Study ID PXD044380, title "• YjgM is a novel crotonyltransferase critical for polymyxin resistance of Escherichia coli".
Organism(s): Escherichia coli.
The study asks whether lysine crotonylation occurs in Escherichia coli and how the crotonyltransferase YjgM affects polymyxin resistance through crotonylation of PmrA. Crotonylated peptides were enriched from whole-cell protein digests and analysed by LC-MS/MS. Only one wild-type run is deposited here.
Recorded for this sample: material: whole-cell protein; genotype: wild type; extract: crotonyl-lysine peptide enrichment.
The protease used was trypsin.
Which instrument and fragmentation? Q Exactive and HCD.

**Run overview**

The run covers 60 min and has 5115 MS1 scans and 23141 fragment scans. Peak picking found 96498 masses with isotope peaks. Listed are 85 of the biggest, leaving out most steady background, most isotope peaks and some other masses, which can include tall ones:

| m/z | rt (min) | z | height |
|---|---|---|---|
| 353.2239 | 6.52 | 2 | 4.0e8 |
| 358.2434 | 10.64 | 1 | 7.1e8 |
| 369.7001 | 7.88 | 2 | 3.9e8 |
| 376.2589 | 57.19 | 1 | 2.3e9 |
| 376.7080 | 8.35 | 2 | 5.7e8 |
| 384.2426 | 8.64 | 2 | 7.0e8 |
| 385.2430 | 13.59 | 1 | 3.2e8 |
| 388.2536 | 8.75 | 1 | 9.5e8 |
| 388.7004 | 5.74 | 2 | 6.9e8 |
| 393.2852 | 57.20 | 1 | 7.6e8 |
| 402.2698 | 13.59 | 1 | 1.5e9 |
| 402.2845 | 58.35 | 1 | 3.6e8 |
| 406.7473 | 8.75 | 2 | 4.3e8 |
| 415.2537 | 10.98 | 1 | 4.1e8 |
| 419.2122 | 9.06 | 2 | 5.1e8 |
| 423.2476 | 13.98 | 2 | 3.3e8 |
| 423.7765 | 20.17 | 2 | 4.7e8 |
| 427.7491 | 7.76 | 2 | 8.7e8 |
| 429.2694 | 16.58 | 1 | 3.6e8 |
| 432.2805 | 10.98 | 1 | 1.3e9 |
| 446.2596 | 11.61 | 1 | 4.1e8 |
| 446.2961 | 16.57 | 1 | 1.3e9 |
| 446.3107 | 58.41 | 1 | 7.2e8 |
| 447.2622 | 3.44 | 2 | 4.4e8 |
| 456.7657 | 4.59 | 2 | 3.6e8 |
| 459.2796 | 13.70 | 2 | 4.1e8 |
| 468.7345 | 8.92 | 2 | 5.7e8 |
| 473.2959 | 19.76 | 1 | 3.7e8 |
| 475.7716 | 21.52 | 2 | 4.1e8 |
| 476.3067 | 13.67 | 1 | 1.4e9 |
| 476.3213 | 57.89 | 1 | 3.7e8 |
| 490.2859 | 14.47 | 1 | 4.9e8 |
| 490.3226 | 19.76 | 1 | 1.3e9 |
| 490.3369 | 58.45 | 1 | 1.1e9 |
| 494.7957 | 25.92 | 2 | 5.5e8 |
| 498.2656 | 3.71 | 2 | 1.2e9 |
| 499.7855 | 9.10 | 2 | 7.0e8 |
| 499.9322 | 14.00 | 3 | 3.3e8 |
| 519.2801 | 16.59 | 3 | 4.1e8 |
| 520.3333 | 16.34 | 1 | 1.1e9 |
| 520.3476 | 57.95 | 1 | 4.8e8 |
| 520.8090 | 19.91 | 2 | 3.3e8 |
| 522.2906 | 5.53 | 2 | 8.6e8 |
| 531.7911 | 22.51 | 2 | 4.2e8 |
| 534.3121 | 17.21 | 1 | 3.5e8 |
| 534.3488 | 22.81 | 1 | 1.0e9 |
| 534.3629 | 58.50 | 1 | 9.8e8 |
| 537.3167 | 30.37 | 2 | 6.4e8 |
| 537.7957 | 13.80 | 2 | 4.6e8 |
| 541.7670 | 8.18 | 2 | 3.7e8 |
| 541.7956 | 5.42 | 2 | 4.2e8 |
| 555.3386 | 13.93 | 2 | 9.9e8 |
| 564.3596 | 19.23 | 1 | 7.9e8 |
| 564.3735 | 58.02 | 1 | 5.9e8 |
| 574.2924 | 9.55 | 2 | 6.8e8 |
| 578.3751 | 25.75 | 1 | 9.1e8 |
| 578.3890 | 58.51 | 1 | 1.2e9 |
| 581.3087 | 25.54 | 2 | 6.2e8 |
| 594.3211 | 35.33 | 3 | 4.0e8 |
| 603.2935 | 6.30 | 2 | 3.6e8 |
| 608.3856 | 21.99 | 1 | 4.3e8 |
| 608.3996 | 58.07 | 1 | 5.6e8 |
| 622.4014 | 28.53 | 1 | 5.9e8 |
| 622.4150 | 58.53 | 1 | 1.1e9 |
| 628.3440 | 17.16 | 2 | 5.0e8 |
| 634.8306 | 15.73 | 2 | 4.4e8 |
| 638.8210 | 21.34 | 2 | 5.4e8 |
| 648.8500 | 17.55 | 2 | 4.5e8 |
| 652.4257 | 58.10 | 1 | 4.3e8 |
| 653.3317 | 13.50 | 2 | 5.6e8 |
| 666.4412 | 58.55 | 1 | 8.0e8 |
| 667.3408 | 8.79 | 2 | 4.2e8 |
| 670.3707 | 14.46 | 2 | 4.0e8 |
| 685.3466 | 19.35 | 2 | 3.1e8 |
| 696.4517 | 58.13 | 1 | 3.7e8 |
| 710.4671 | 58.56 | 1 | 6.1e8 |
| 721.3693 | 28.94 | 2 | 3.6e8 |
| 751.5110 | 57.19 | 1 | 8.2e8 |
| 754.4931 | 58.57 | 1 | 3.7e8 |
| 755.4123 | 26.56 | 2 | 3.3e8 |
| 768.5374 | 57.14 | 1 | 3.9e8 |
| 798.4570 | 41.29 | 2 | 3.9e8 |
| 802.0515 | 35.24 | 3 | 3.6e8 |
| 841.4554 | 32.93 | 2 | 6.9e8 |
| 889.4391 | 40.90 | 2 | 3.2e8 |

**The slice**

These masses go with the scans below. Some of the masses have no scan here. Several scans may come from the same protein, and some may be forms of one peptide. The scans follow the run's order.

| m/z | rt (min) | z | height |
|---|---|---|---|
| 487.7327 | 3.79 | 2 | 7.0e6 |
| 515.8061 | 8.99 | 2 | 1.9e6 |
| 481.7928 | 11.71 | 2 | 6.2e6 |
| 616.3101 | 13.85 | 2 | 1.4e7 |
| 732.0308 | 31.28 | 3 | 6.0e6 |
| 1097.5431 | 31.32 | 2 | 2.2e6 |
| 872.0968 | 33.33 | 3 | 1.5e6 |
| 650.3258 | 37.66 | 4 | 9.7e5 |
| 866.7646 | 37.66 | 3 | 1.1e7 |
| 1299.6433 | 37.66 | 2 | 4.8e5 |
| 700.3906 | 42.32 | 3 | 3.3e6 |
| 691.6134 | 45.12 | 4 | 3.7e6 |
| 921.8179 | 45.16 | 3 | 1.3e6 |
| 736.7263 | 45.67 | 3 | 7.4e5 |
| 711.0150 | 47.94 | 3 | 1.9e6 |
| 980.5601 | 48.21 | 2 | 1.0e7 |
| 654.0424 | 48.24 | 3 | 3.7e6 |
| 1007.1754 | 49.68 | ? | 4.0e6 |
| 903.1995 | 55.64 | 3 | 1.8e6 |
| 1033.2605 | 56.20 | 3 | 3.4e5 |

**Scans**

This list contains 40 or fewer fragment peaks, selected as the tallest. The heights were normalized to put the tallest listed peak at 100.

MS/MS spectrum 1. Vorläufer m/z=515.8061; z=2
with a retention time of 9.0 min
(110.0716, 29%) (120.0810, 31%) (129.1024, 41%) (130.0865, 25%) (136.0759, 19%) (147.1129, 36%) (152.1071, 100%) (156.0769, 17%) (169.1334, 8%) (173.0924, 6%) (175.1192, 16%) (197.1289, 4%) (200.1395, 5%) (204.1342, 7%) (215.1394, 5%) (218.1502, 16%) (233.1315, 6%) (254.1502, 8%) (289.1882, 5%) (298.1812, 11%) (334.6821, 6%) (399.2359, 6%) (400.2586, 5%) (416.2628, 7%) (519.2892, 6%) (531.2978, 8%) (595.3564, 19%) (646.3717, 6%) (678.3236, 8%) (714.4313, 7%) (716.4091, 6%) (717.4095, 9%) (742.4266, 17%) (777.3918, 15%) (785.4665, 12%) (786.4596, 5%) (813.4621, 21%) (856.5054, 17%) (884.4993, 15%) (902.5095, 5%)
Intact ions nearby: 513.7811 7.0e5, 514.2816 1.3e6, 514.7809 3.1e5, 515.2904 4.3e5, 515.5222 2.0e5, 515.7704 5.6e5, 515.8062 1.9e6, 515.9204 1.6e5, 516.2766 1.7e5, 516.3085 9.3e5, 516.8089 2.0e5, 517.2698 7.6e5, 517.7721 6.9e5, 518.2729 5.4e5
Matches:
  RLEK(cr)FAAK | 99%
From: ATP-dependent RNA helicase DeaD (deaD, Q8XA87)
Marked peaks:
147.1129  y1
218.1502  y2
289.1882  y3
399.2359  b3
595.3564  b4
298.1812  b4++
742.4266  b5
813.4621  b6
884.4993  b7
129.1024  y1-H2O
130.0865  y1-NH3
200.1395  y2-H2O
714.4313  a5
785.4665  a6
856.5054  a7
120.0810  immonium F

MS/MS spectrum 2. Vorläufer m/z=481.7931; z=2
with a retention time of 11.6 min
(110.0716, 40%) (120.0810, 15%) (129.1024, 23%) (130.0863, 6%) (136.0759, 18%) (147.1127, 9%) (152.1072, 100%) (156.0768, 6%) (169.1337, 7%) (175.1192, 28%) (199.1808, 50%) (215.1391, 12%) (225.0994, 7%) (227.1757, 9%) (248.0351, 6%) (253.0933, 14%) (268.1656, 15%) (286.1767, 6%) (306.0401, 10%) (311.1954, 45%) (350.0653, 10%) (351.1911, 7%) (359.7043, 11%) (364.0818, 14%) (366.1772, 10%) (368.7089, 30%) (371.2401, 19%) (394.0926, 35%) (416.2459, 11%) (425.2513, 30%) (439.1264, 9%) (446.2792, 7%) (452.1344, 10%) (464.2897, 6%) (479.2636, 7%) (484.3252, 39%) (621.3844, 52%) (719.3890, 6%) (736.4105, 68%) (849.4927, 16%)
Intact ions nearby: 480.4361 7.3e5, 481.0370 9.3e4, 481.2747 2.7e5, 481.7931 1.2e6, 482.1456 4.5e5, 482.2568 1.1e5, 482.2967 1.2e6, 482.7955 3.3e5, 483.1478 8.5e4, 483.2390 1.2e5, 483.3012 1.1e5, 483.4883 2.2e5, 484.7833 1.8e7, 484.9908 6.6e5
Matches:
  LLDHLK(cr)R | 99%
From: ATP-dependent RNA helicase DeaD (deaD, Q8XA87)
Marked peaks:
175.1192  y1
371.2401  y2
484.3252  y3
621.3844  y4
311.1954  y4++
736.4105  y5
368.7089  y5++
849.4927  y6
425.2513  y6++
227.1757  b2
479.2636  b4
719.3890  y5-NH3
359.7043  y5-H2O++
416.2459  y6-H2O++
199.1808  a2
225.0994  internal DH-CO
253.0933  internal DH
366.1772  internal LDH
110.0716  immonium H

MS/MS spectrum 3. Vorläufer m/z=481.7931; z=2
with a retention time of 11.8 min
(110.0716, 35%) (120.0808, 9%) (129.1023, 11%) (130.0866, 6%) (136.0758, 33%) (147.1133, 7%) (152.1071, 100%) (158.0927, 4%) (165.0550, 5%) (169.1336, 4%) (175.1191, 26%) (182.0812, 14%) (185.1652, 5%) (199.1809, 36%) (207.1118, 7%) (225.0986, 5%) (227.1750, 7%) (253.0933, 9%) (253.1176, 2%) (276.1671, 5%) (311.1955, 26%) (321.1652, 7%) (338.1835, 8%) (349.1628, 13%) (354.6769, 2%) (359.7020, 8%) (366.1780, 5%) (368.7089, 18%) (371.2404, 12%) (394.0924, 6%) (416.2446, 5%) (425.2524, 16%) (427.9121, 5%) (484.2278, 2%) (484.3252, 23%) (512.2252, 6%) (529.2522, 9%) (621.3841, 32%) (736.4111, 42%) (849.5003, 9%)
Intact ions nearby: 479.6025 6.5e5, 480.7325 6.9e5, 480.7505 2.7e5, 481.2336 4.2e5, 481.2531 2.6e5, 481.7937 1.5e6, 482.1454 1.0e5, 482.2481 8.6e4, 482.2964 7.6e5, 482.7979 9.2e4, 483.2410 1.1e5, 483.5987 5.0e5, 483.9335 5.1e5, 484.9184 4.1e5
Same precursor as scan 2 and at about the same time. The peaks in common include that scan's y2, y3, y4, y4++, y5, y5++, y6 and y6++.
Matches:
  LLDHLK(cr)R | 99%
From: ATP-dependent RNA helicase DeaD (deaD, Q8XA87)
Marked peaks:
175.1191  y1
371.2404  y2
484.3252  y3
621.3841  y4
311.1955  y4++
736.4111  y5
368.7089  y5++
849.5003  y6
425.2524  y6++
227.1750  b2
158.0927  y1-NH3
359.7020  y5-H2O++
416.2446  y6-H2O++
199.1809  a2
225.0986  internal DH-CO
253.0933  internal DH
366.1780  internal LDH
110.0716  immonium H

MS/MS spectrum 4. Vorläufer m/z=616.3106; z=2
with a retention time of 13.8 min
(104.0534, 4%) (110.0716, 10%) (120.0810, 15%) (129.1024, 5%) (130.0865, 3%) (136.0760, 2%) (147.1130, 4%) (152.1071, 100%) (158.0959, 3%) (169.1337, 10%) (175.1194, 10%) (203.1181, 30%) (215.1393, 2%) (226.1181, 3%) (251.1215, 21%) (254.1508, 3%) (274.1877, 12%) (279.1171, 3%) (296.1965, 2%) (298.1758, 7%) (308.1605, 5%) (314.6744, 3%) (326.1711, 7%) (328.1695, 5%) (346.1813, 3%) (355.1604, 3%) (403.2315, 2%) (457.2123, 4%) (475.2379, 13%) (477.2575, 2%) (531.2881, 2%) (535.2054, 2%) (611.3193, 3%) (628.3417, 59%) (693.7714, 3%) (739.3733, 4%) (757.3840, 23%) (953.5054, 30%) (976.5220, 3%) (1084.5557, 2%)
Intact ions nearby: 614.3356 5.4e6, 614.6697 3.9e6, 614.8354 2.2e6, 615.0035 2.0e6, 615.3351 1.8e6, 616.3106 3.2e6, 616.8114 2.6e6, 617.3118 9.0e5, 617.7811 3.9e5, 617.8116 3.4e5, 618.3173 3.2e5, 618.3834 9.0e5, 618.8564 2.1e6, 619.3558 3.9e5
Matches:
  FMK(cr)EPQEVR | 99%
From: ATP-dependent RNA helicase DeaD (deaD, Q8XA87)
Marked peaks:
175.1194  y1
274.1877  y2
403.2315  y3
531.2881  y4
628.3417  y5
314.6744  y5++
757.3840  y6
953.5054  y7
477.2575  y7++
1084.5557  y8
279.1171  b2
475.2379  b3
611.3193  y5-NH3
739.3733  y6-H2O
251.1215  a2
226.1181  internal PQ
298.1758  internal K(cr)E-CO
308.1605  internal K(cr)E-H2O
326.1711  internal K(cr)E
328.1695  internal MK(cr)
355.1604  internal EPQ
457.2123  internal MK(cr)E
104.0534  immonium M
120.0810  immonium F

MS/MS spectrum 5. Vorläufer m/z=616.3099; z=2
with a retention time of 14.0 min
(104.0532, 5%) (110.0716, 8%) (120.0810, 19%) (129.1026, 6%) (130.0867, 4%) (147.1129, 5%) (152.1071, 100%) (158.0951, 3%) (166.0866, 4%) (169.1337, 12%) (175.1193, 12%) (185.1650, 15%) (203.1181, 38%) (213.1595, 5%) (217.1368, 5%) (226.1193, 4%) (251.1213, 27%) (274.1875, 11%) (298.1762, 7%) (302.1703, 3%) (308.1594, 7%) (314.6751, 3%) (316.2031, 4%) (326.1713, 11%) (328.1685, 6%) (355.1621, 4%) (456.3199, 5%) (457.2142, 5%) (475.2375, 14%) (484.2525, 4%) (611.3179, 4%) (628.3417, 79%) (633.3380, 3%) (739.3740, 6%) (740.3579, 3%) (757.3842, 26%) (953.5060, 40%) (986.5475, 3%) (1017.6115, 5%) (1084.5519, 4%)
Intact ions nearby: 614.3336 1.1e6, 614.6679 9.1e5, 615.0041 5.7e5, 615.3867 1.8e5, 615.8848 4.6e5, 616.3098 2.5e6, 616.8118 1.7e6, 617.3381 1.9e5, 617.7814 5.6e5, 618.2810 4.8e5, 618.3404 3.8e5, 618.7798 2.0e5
Same precursor as scan 4 and at about the same time. Shared peaks include scan 4's b3, y1, y2, y5, y5++, y6, y7 and y8.
Matches:
  FMK(cr)EPQEVR | 99%
From: ATP-dependent RNA helicase DeaD (deaD, Q8XA87)
Marked peaks:
175.1193  y1
274.1875  y2
628.3417  y5
314.6751  y5++
757.3842  y6
953.5060  y7
1084.5519  y8
475.2375  b3
158.0951  y1-NH3
611.3179  y5-NH3
739.3740  y6-H2O
740.3579  y6-NH3
251.1213  a2
226.1193  internal PQ
298.1762  internal K(cr)E-CO
308.1594  internal K(cr)E-H2O
326.1713  internal K(cr)E
328.1685  internal MK(cr)
355.1621  internal EPQ
457.2142  internal MK(cr)E
104.0532  immonium M
120.0810  immonium F

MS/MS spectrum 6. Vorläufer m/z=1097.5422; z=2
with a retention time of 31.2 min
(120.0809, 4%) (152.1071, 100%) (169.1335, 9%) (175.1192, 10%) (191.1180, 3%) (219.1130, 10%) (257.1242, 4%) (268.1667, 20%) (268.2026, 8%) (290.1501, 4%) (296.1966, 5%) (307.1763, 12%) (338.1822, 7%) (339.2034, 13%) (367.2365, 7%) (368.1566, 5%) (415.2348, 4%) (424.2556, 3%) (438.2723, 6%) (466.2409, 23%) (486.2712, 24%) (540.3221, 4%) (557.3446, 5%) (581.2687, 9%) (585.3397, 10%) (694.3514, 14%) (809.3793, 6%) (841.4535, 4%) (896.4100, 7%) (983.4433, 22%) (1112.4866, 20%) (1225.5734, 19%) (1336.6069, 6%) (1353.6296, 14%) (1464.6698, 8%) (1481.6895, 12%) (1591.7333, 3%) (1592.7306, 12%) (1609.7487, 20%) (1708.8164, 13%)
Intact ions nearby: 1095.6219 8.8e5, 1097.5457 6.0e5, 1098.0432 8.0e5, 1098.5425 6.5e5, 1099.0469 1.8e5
Matches:
  FAAK(cr)VQQQLESSDLDQYR | 99%
From: ATP-dependent RNA helicase DeaD (deaD, Q8XA87)
Marked peaks:
175.1192  y1
338.1822  y2
466.2409  y3
581.2687  y4
694.3514  y5
809.3793  y6
896.4100  y7
983.4433  y8
1112.4866  y9
1225.5734  y10
1353.6296  y11
1481.6895  y12
1609.7487  y13
1708.8164  y14
219.1130  b2
290.1501  b3
486.2712  b4
585.3397  b5
841.4535  b7
1336.6069  y11-NH3
1464.6698  y12-NH3
1591.7333  y13-H2O
1592.7306  y13-NH3
191.1180  a2
557.3446  a5
257.1242  internal QQ
268.1667  internal AK(cr)
268.2026  internal K(cr)V-CO
296.1966  internal K(cr)V
339.2034  internal AAK(cr)
367.2365  internal AK(cr)V
424.2556  internal K(cr)VQ
438.2723  internal AAK(cr)V
120.0809  immonium F

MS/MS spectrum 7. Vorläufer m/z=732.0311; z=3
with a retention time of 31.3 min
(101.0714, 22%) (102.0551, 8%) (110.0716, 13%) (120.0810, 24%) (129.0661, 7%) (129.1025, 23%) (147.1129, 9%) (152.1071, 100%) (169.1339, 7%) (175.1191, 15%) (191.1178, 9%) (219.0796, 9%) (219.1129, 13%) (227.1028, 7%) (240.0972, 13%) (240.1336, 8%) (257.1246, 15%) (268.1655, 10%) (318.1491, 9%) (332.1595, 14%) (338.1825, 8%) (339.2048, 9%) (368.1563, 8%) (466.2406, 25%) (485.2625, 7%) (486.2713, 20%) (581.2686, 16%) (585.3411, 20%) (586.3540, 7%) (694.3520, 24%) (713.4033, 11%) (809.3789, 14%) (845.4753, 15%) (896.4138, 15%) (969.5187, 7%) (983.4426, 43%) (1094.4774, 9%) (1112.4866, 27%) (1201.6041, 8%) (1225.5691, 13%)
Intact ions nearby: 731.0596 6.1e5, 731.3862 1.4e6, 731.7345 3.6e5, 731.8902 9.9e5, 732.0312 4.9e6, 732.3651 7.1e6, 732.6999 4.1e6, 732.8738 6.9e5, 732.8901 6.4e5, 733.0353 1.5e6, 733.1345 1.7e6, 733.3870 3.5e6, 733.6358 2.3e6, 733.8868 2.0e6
The same neutral mass as scan 6, at another charge and at about the same time. Recurring here: that scan's y3, y4, y5, y6, y7, y8, y9 and y10.
Matches:
  FAAK(cr)VQQQLESSDLDQYR | 99%
From: ATP-dependent RNA helicase DeaD (deaD, Q8XA87)
Marked peaks:
175.1191  y1
338.1825  y2
466.2406  y3
581.2686  y4
694.3520  y5
809.3789  y6
896.4138  y7
983.4426  y8
1112.4866  y9
1225.5691  y10
219.1129  b2
486.2713  b4
585.3411  b5
713.4033  b6
969.5187  b8
485.2625  b8++
1094.4774  y9-H2O
191.1178  a2
257.1246  internal QQ
268.1655  internal AK(cr)
339.2048  internal AAK(cr)
101.0714  immonium Q
102.0551  immonium E
120.0810  immonium F

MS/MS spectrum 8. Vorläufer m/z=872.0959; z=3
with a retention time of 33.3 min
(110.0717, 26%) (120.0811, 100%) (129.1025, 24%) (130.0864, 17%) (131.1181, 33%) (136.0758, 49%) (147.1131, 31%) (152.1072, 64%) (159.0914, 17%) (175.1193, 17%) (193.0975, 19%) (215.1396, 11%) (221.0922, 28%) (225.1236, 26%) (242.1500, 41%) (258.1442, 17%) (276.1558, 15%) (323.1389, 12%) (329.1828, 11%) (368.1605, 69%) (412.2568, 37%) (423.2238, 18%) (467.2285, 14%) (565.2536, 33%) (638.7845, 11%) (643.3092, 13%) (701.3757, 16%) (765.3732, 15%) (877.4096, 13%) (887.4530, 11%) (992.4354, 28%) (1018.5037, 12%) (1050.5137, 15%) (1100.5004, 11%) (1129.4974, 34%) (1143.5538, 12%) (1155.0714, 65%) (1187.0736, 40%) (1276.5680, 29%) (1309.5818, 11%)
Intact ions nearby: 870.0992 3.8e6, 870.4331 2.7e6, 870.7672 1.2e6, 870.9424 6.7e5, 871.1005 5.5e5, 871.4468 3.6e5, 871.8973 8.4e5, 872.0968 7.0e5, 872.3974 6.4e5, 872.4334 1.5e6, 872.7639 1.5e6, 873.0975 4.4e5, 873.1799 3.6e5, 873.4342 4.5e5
Matches:
  IQSSVTTRPDISQSYWTVWGM(ox)R | 90%
From: ATP-dependent RNA helicase DeaD (deaD, Q8XA87)
Marked peaks:
175.1193  y1
565.2536  y4
765.3732  y6
1050.5137  y17++
1143.5538  y19++
1187.0736  y20++
242.1500  b2
329.1828  b3
701.3757  y6-CH4SO
887.4530  y7-CH4SO
467.2285  y7-H2O++
1018.5037  y17-CH4SO++
1155.0714  y20-CH4SO++
225.1236  b2-NH3
136.0758  immonium Y
159.0914  immonium W

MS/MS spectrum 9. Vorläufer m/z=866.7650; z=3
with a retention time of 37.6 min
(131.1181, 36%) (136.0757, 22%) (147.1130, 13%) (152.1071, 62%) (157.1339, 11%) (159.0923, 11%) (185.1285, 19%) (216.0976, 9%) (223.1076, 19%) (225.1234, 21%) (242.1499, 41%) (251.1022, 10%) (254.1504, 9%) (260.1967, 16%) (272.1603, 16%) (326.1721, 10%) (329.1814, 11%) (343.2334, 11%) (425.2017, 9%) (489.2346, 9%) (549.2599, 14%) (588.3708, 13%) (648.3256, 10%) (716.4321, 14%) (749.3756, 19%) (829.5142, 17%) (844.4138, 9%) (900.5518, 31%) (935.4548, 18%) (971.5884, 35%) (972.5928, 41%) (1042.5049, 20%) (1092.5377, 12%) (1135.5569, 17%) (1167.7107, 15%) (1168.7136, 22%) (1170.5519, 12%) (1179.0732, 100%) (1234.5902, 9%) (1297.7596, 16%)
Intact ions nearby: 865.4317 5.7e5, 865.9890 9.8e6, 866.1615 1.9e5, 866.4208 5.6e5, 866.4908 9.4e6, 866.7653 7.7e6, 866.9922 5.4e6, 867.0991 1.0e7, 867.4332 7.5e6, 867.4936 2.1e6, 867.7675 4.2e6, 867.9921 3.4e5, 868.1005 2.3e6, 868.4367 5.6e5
Relative to scan 8, this peptide measures about 15.99 Da lighter. Shared peaks include that scan's b2 and b3. Shifted by that mass, divided by the ion's charge: scan 8's y4 to 549.2599, y6 to 749.3756, y17++ to 1042.5049, y19++ to 1135.5569, y20++ to 1179.0732.
Matches:
  IQSSVTTRPDISQSYWTVWGMR | 90%
From: ATP-dependent RNA helicase DeaD (deaD, Q8XA87)
Marked peaks:
549.2599  y4
648.3256  y5
749.3756  y6
935.4548  y7
1042.5049  y17++
1135.5569  y19++
1179.0732  y20++
242.1499  b2
329.1814  b3
1170.5519  y20-NH3++
1234.5902  y21-NH3++
225.1234  b2-NH3
216.0976  internal QS
223.1076  internal SY-CO
251.1022  internal SY
326.1721  internal PDI
136.0757  immonium Y
159.0923  immonium W

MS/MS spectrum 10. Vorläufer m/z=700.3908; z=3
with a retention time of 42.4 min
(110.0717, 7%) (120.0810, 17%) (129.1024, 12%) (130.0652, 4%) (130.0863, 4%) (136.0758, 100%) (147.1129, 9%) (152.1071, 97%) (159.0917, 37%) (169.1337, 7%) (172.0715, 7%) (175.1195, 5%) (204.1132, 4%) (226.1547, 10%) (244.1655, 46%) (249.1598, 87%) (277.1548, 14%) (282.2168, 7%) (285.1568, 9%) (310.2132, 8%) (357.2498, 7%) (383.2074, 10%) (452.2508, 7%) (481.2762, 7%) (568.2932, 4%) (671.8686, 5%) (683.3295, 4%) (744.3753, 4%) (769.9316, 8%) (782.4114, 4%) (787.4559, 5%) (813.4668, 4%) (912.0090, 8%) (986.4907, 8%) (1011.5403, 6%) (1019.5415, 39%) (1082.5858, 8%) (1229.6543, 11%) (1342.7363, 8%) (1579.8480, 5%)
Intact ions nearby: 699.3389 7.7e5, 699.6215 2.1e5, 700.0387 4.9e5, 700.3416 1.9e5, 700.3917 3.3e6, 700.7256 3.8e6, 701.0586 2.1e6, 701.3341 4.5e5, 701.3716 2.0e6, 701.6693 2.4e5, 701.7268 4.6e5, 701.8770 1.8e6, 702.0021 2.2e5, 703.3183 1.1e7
Matches:
  YIGNIK(cr)LFASHSTIELPK | 99%
From: ATP-dependent RNA helicase DeaD (deaD, Q8XA87)
Marked peaks:
147.1129  y1
244.1655  y2
357.2498  y3
787.4559  y7
1011.5403  y9
1082.5858  y10
1229.6543  y11
1342.7363  y12
671.8686  y12++
769.9316  y13++
912.0090  y16++
277.1548  b2
129.1024  y1-H2O
130.0863  y1-NH3
226.1547  y2-H2O
249.1598  a2
172.0715  internal GN
282.2168  internal IK(cr)-CO
285.1568  internal IGN
310.2132  internal IK(cr)
481.2762  internal GNIK(cr)
110.0717  immonium H
120.0810  immonium F
136.0758  immonium Y

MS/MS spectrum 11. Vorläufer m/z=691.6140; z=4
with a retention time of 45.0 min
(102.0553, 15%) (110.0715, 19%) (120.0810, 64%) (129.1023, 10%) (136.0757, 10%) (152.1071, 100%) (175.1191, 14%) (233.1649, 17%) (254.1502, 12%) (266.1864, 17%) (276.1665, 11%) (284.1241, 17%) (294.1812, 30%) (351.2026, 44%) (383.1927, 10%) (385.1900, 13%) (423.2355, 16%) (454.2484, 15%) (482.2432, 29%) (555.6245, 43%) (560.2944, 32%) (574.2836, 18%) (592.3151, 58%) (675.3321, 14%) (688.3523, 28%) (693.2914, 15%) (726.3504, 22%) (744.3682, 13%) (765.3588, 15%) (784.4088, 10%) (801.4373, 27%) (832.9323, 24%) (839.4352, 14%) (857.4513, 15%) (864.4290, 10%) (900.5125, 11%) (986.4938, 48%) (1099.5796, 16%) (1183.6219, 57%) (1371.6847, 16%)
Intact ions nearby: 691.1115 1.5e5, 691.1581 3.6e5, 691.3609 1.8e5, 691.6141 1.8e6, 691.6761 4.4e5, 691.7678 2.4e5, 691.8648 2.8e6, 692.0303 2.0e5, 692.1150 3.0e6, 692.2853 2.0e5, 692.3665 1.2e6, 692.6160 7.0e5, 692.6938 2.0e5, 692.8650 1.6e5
Matches:
  LFASHSTIELPK(cr)GMPGEVLQHFTR | 99%
From: ATP-dependent RNA helicase DeaD (deaD, Q8XA87)
Marked peaks:
175.1191  y1
276.1665  y2
423.2355  y3
560.2944  y4
688.3523  y5
801.4373  y6
900.5125  y7
1183.6219  y10
592.3151  y10++
1371.6847  y12
784.4088  y13++
832.9323  y14++
555.6245  y14+++
744.3682  b7
857.4513  b8
986.4938  b9
1099.5796  b10
839.4352  b15++
726.3504  b7-H2O
233.1649  a2
254.1502  internal K(cr)G
266.1864  internal PK(cr)-CO
284.1241  internal PGE
294.1812  internal PK(cr)
351.2026  internal PK(cr)G
383.1927  internal PGEV
385.1900  internal K(cr)GM
482.2432  internal PK(cr)GM
102.0553  immonium E
110.0715  immonium H
120.0810  immonium F

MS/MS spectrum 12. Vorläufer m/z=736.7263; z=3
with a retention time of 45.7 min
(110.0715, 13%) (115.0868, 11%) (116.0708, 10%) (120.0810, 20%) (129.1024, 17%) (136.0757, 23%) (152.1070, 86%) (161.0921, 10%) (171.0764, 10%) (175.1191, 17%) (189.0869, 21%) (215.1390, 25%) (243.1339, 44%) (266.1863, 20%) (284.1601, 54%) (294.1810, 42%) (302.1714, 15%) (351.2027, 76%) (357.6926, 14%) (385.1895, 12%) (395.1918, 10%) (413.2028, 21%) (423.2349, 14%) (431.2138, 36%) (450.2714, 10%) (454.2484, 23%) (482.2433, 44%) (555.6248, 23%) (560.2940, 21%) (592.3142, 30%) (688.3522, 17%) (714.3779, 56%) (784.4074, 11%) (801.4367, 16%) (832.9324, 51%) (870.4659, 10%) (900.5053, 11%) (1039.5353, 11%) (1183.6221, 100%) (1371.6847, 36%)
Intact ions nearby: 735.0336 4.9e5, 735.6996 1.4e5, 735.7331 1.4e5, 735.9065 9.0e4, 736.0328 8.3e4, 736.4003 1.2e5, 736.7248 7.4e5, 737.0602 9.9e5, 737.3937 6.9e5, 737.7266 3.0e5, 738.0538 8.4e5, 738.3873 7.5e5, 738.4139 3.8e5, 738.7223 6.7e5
Compared with scan 11, this peptide measures about 555.27 Da lighter. The peaks in common include that scan's y5, y6, y7, y10, y10++, y12, y13++ and y14++. Shifted by that mass: that scan's b9 to 431.2138 (b4 here).
Matches:
  STIELPK(cr)GMPGEVLQHFTR | 90%
From: ATP-dependent RNA helicase DeaD (deaD, Q8XA87)
Marked peaks:
175.1191  y1
423.2349  y3
560.2940  y4
688.3522  y5
801.4367  y6
900.5053  y7
1183.6221  y10
592.3142  y10++
1371.6847  y12
784.4074  y13++
832.9324  y14++
189.0869  b2
302.1714  b3
431.2138  b4
171.0764  b2-H2O
284.1601  b3-H2O
413.2028  b4-H2O
161.0921  a2
215.1390  internal TI
243.1339  internal IE
266.1863  internal PK(cr)-CO
294.1810  internal PK(cr)
351.2027  internal PK(cr)G
385.1895  internal K(cr)GM
482.2433  internal PK(cr)GM
110.0715  immonium H
120.0810  immonium F

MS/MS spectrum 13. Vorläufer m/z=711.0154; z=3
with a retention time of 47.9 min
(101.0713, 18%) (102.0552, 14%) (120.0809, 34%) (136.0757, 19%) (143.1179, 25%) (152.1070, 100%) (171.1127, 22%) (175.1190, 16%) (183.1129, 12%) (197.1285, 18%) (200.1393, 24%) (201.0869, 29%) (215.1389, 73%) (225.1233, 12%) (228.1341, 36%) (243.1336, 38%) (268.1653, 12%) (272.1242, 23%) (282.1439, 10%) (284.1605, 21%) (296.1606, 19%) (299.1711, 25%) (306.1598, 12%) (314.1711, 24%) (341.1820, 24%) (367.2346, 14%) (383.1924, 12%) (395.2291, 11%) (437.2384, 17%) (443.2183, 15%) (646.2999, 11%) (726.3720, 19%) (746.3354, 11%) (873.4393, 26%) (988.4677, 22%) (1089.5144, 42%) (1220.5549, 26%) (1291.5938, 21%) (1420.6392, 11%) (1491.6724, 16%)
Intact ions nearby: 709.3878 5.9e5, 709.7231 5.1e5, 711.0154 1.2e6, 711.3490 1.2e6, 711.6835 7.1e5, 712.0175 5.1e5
Matches:
  ELAVQVAEAMTDFSK(cr)HMR | 99%
From: ATP-dependent RNA helicase DeaD (deaD, Q8XA87)
Marked peaks:
175.1190  y1
306.1598  y2
443.2183  y3
726.3720  y5
873.4393  y6
988.4677  y7
1089.5144  y8
1220.5549  y9
1291.5938  y10
646.2999  y10++
1420.6392  y11
1491.6724  y12
746.3354  y12++
243.1336  b2
314.1711  b3
225.1233  b2-H2O
296.1606  b3-H2O
395.2291  b4-H2O
102.0552  a1
215.1389  a2
143.1179  internal AV-CO
171.1127  internal AV
200.1393  internal VQ-CO
201.0869  internal AE
228.1341  internal VQ
272.1242  internal AEA
284.1605  internal SK(cr)
299.1711  internal AVQ
101.0713  immonium Q
120.0809  immonium F

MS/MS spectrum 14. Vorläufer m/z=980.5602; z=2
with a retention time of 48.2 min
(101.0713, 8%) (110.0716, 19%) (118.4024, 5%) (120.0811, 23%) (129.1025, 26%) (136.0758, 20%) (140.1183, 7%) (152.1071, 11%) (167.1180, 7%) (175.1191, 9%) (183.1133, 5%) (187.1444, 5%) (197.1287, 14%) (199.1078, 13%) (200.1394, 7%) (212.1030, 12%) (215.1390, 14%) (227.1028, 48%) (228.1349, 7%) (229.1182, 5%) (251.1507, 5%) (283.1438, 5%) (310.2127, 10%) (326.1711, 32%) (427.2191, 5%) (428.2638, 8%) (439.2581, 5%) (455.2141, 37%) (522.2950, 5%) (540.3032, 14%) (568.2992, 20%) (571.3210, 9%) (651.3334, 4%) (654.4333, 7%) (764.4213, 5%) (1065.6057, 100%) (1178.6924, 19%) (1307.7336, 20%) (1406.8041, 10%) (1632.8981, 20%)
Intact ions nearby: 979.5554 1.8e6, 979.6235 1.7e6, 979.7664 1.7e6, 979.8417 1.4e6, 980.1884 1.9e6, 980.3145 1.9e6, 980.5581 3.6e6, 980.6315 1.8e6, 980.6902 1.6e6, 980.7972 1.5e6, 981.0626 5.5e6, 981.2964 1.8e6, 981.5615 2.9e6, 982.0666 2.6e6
Matches:
  LTIPEVELPNAELLGK(cr)R | 99%
From: ATP-dependent RNA helicase DeaD (deaD, Q8XA87)
Marked peaks:
175.1191  y1
428.2638  y3
654.4333  y5
1065.6057  y9
1178.6924  y10
1307.7336  y11
1406.8041  y12
1632.8981  y14
215.1390  b2
197.1287  b2-H2O
310.2127  b3-H2O
764.4213  b7-H2O
187.1444  a2
326.1711  internal PEV
439.2581  internal IPEV
455.2141  internal PEVE
568.2992  internal PEVEL

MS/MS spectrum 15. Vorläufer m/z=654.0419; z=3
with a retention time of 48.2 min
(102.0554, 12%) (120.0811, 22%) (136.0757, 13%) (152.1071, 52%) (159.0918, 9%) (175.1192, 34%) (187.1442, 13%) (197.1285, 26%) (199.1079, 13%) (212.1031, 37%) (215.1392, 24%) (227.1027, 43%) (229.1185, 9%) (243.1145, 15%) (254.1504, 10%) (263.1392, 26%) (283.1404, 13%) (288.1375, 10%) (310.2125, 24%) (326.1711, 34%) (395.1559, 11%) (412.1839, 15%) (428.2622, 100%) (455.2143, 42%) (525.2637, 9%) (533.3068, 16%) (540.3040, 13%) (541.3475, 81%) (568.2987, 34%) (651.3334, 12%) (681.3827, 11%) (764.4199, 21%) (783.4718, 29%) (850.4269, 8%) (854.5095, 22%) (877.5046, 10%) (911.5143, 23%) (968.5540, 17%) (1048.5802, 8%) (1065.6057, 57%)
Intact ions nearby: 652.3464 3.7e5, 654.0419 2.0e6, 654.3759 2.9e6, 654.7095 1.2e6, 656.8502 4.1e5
The same neutral mass as scan 14, at another charge and at about the same time. Shared peaks include that scan's b2, y1, y3 and y9.
Matches:
  LTIPEVELPNAELLGK(cr)R | 99%
From: ATP-dependent RNA helicase DeaD (deaD, Q8XA87)
Marked peaks:
175.1192  y1
428.2622  y3
541.3475  y4
783.4718  y6
854.5095  y7
968.5540  y8
1065.6057  y9
533.3068  y9++
215.1392  b2
1048.5802  y9-NH3
197.1285  b2-H2O
310.2125  b3-H2O
764.4199  b7-H2O
877.5046  b8-H2O
187.1442  a2
199.1079  internal PE-CO
212.1031  internal PN
227.1027  internal PE
229.1185  internal EV
254.1504  internal GK(cr)
283.1404  internal PNA
326.1711  internal PEV
412.1839  internal PNAE
455.2143  internal PEVE
525.2637  internal PNAEL
568.2987  internal PEVEL
102.0554  immonium E

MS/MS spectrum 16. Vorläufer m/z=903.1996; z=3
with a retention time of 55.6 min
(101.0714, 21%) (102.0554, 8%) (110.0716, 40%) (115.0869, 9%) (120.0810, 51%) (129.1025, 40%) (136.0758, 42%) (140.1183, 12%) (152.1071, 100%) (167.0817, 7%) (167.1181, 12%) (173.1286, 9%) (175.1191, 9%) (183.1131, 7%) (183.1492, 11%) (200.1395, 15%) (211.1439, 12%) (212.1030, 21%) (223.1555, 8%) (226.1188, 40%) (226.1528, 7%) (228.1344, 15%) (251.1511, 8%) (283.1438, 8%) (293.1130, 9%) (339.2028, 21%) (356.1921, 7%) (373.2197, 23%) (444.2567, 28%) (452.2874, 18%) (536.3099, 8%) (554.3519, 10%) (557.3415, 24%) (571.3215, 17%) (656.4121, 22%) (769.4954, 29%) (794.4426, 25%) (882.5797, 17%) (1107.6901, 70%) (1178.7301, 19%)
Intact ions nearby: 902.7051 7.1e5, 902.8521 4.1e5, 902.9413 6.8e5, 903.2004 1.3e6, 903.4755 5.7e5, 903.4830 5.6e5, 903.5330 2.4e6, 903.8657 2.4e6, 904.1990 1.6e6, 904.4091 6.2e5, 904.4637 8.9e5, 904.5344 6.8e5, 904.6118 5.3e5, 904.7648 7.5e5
Matches:
  SLPLLQNLDPELK(cr)APQILVLAPTR | 40%
From: ATP-dependent RNA helicase DeaD (deaD, Q8XA87), if the peptide is right
Marked peaks:
175.1191  y1
373.2197  y3
444.2567  y4
557.3415  y5
656.4121  y6
769.4954  y7
882.5797  y8
1107.6901  y10
554.3519  y10++
1178.7301  y11
356.1921  y3-NH3
183.1131  b2-H2O
173.1286  a2
339.2028  internal PQI
452.2874  internal PLLQ
536.3099  internal PELK(cr)
101.0714  immonium Q
102.0554  immonium E

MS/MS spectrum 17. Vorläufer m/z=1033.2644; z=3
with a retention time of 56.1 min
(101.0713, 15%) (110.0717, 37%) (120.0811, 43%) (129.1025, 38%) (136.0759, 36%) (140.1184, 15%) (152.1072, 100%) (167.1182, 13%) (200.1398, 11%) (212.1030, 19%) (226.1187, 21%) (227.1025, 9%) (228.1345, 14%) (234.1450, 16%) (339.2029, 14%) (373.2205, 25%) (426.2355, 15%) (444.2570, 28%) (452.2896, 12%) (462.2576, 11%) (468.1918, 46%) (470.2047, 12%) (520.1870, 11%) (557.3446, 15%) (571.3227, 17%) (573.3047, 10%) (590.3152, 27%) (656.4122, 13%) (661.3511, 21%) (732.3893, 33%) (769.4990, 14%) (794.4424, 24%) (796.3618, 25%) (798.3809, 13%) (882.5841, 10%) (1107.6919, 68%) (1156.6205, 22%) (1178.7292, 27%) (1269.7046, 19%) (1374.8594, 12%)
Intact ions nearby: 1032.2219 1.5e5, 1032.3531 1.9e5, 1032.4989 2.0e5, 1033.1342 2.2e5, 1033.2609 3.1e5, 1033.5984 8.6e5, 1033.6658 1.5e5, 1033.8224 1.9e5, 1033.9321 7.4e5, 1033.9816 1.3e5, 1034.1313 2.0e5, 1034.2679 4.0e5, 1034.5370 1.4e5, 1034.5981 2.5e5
Matches:
  TAAFSLPLLQNLDPELK(cr)APQILVLAPTR | 90%
From: ATP-dependent RNA helicase DeaD (deaD, Q8XA87)
Marked peaks:
373.2205  y3
444.2570  y4
557.3446  y5
656.4122  y6
769.4990  y7
882.5841  y8
1107.6919  y10
1178.7292  y11
1374.8594  y12
1156.6205  b11
1269.7046  b12
226.1187  b3-H2O
573.3047  b6-H2O
339.2029  internal PQI
452.2896  internal PLLQ
101.0713  immonium Q
120.0811  immonium F

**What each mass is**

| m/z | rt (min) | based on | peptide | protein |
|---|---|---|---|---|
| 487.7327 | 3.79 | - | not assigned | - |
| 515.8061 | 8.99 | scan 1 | RLEK(cr)FAAK | deaD |
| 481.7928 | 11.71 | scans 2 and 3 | LLDHLK(cr)R | deaD |
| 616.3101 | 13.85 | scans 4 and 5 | FMK(cr)EPQEVR | deaD |
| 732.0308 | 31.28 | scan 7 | FAAK(cr)VQQQLESSDLDQYR | deaD |
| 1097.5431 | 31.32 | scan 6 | FAAK(cr)VQQQLESSDLDQYR | deaD |
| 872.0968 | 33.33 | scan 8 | IQSSVTTRPDISQSYWTVWGM(ox)R | deaD |
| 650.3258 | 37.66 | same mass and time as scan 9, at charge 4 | IQSSVTTRPDISQSYWTVWGMR | deaD |
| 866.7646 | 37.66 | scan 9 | IQSSVTTRPDISQSYWTVWGMR | deaD |
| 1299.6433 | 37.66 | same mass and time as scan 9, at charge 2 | IQSSVTTRPDISQSYWTVWGMR | deaD |
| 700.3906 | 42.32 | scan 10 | YIGNIK(cr)LFASHSTIELPK | deaD |
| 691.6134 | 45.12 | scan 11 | LFASHSTIELPK(cr)GMPGEVLQHFTR | deaD |
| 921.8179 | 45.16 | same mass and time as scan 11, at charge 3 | LFASHSTIELPK(cr)GMPGEVLQHFTR | deaD |
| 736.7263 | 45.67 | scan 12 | STIELPK(cr)GMPGEVLQHFTR | deaD |
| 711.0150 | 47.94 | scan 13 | ELAVQVAEAMTDFSK(cr)HMR | deaD |
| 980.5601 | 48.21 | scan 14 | LTIPEVELPNAELLGK(cr)R | deaD |
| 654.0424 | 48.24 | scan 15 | LTIPEVELPNAELLGK(cr)R | deaD |
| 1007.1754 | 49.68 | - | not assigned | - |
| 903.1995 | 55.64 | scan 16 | SLPLLQNLDPELK(cr)APQILVLAPTR (only a guess) | deaD, if the peptide is right |
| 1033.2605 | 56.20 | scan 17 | TAAFSLPLLQNLDPELK(cr)APQILVLAPTR | deaD |

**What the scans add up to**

- Scans 1, 2, 3, 4, 5, 6, 7, 8, 9, 10, 11, 12, 13, 14, 15 and 17: 11 peptides of ATP-dependent RNA helicase DeaD (deaD, Q8XA87). These scans cover residues 57-102, 136-142, 201-231, 366-404 and 518-547 of its 629 residues. Scan 16 may belong here too.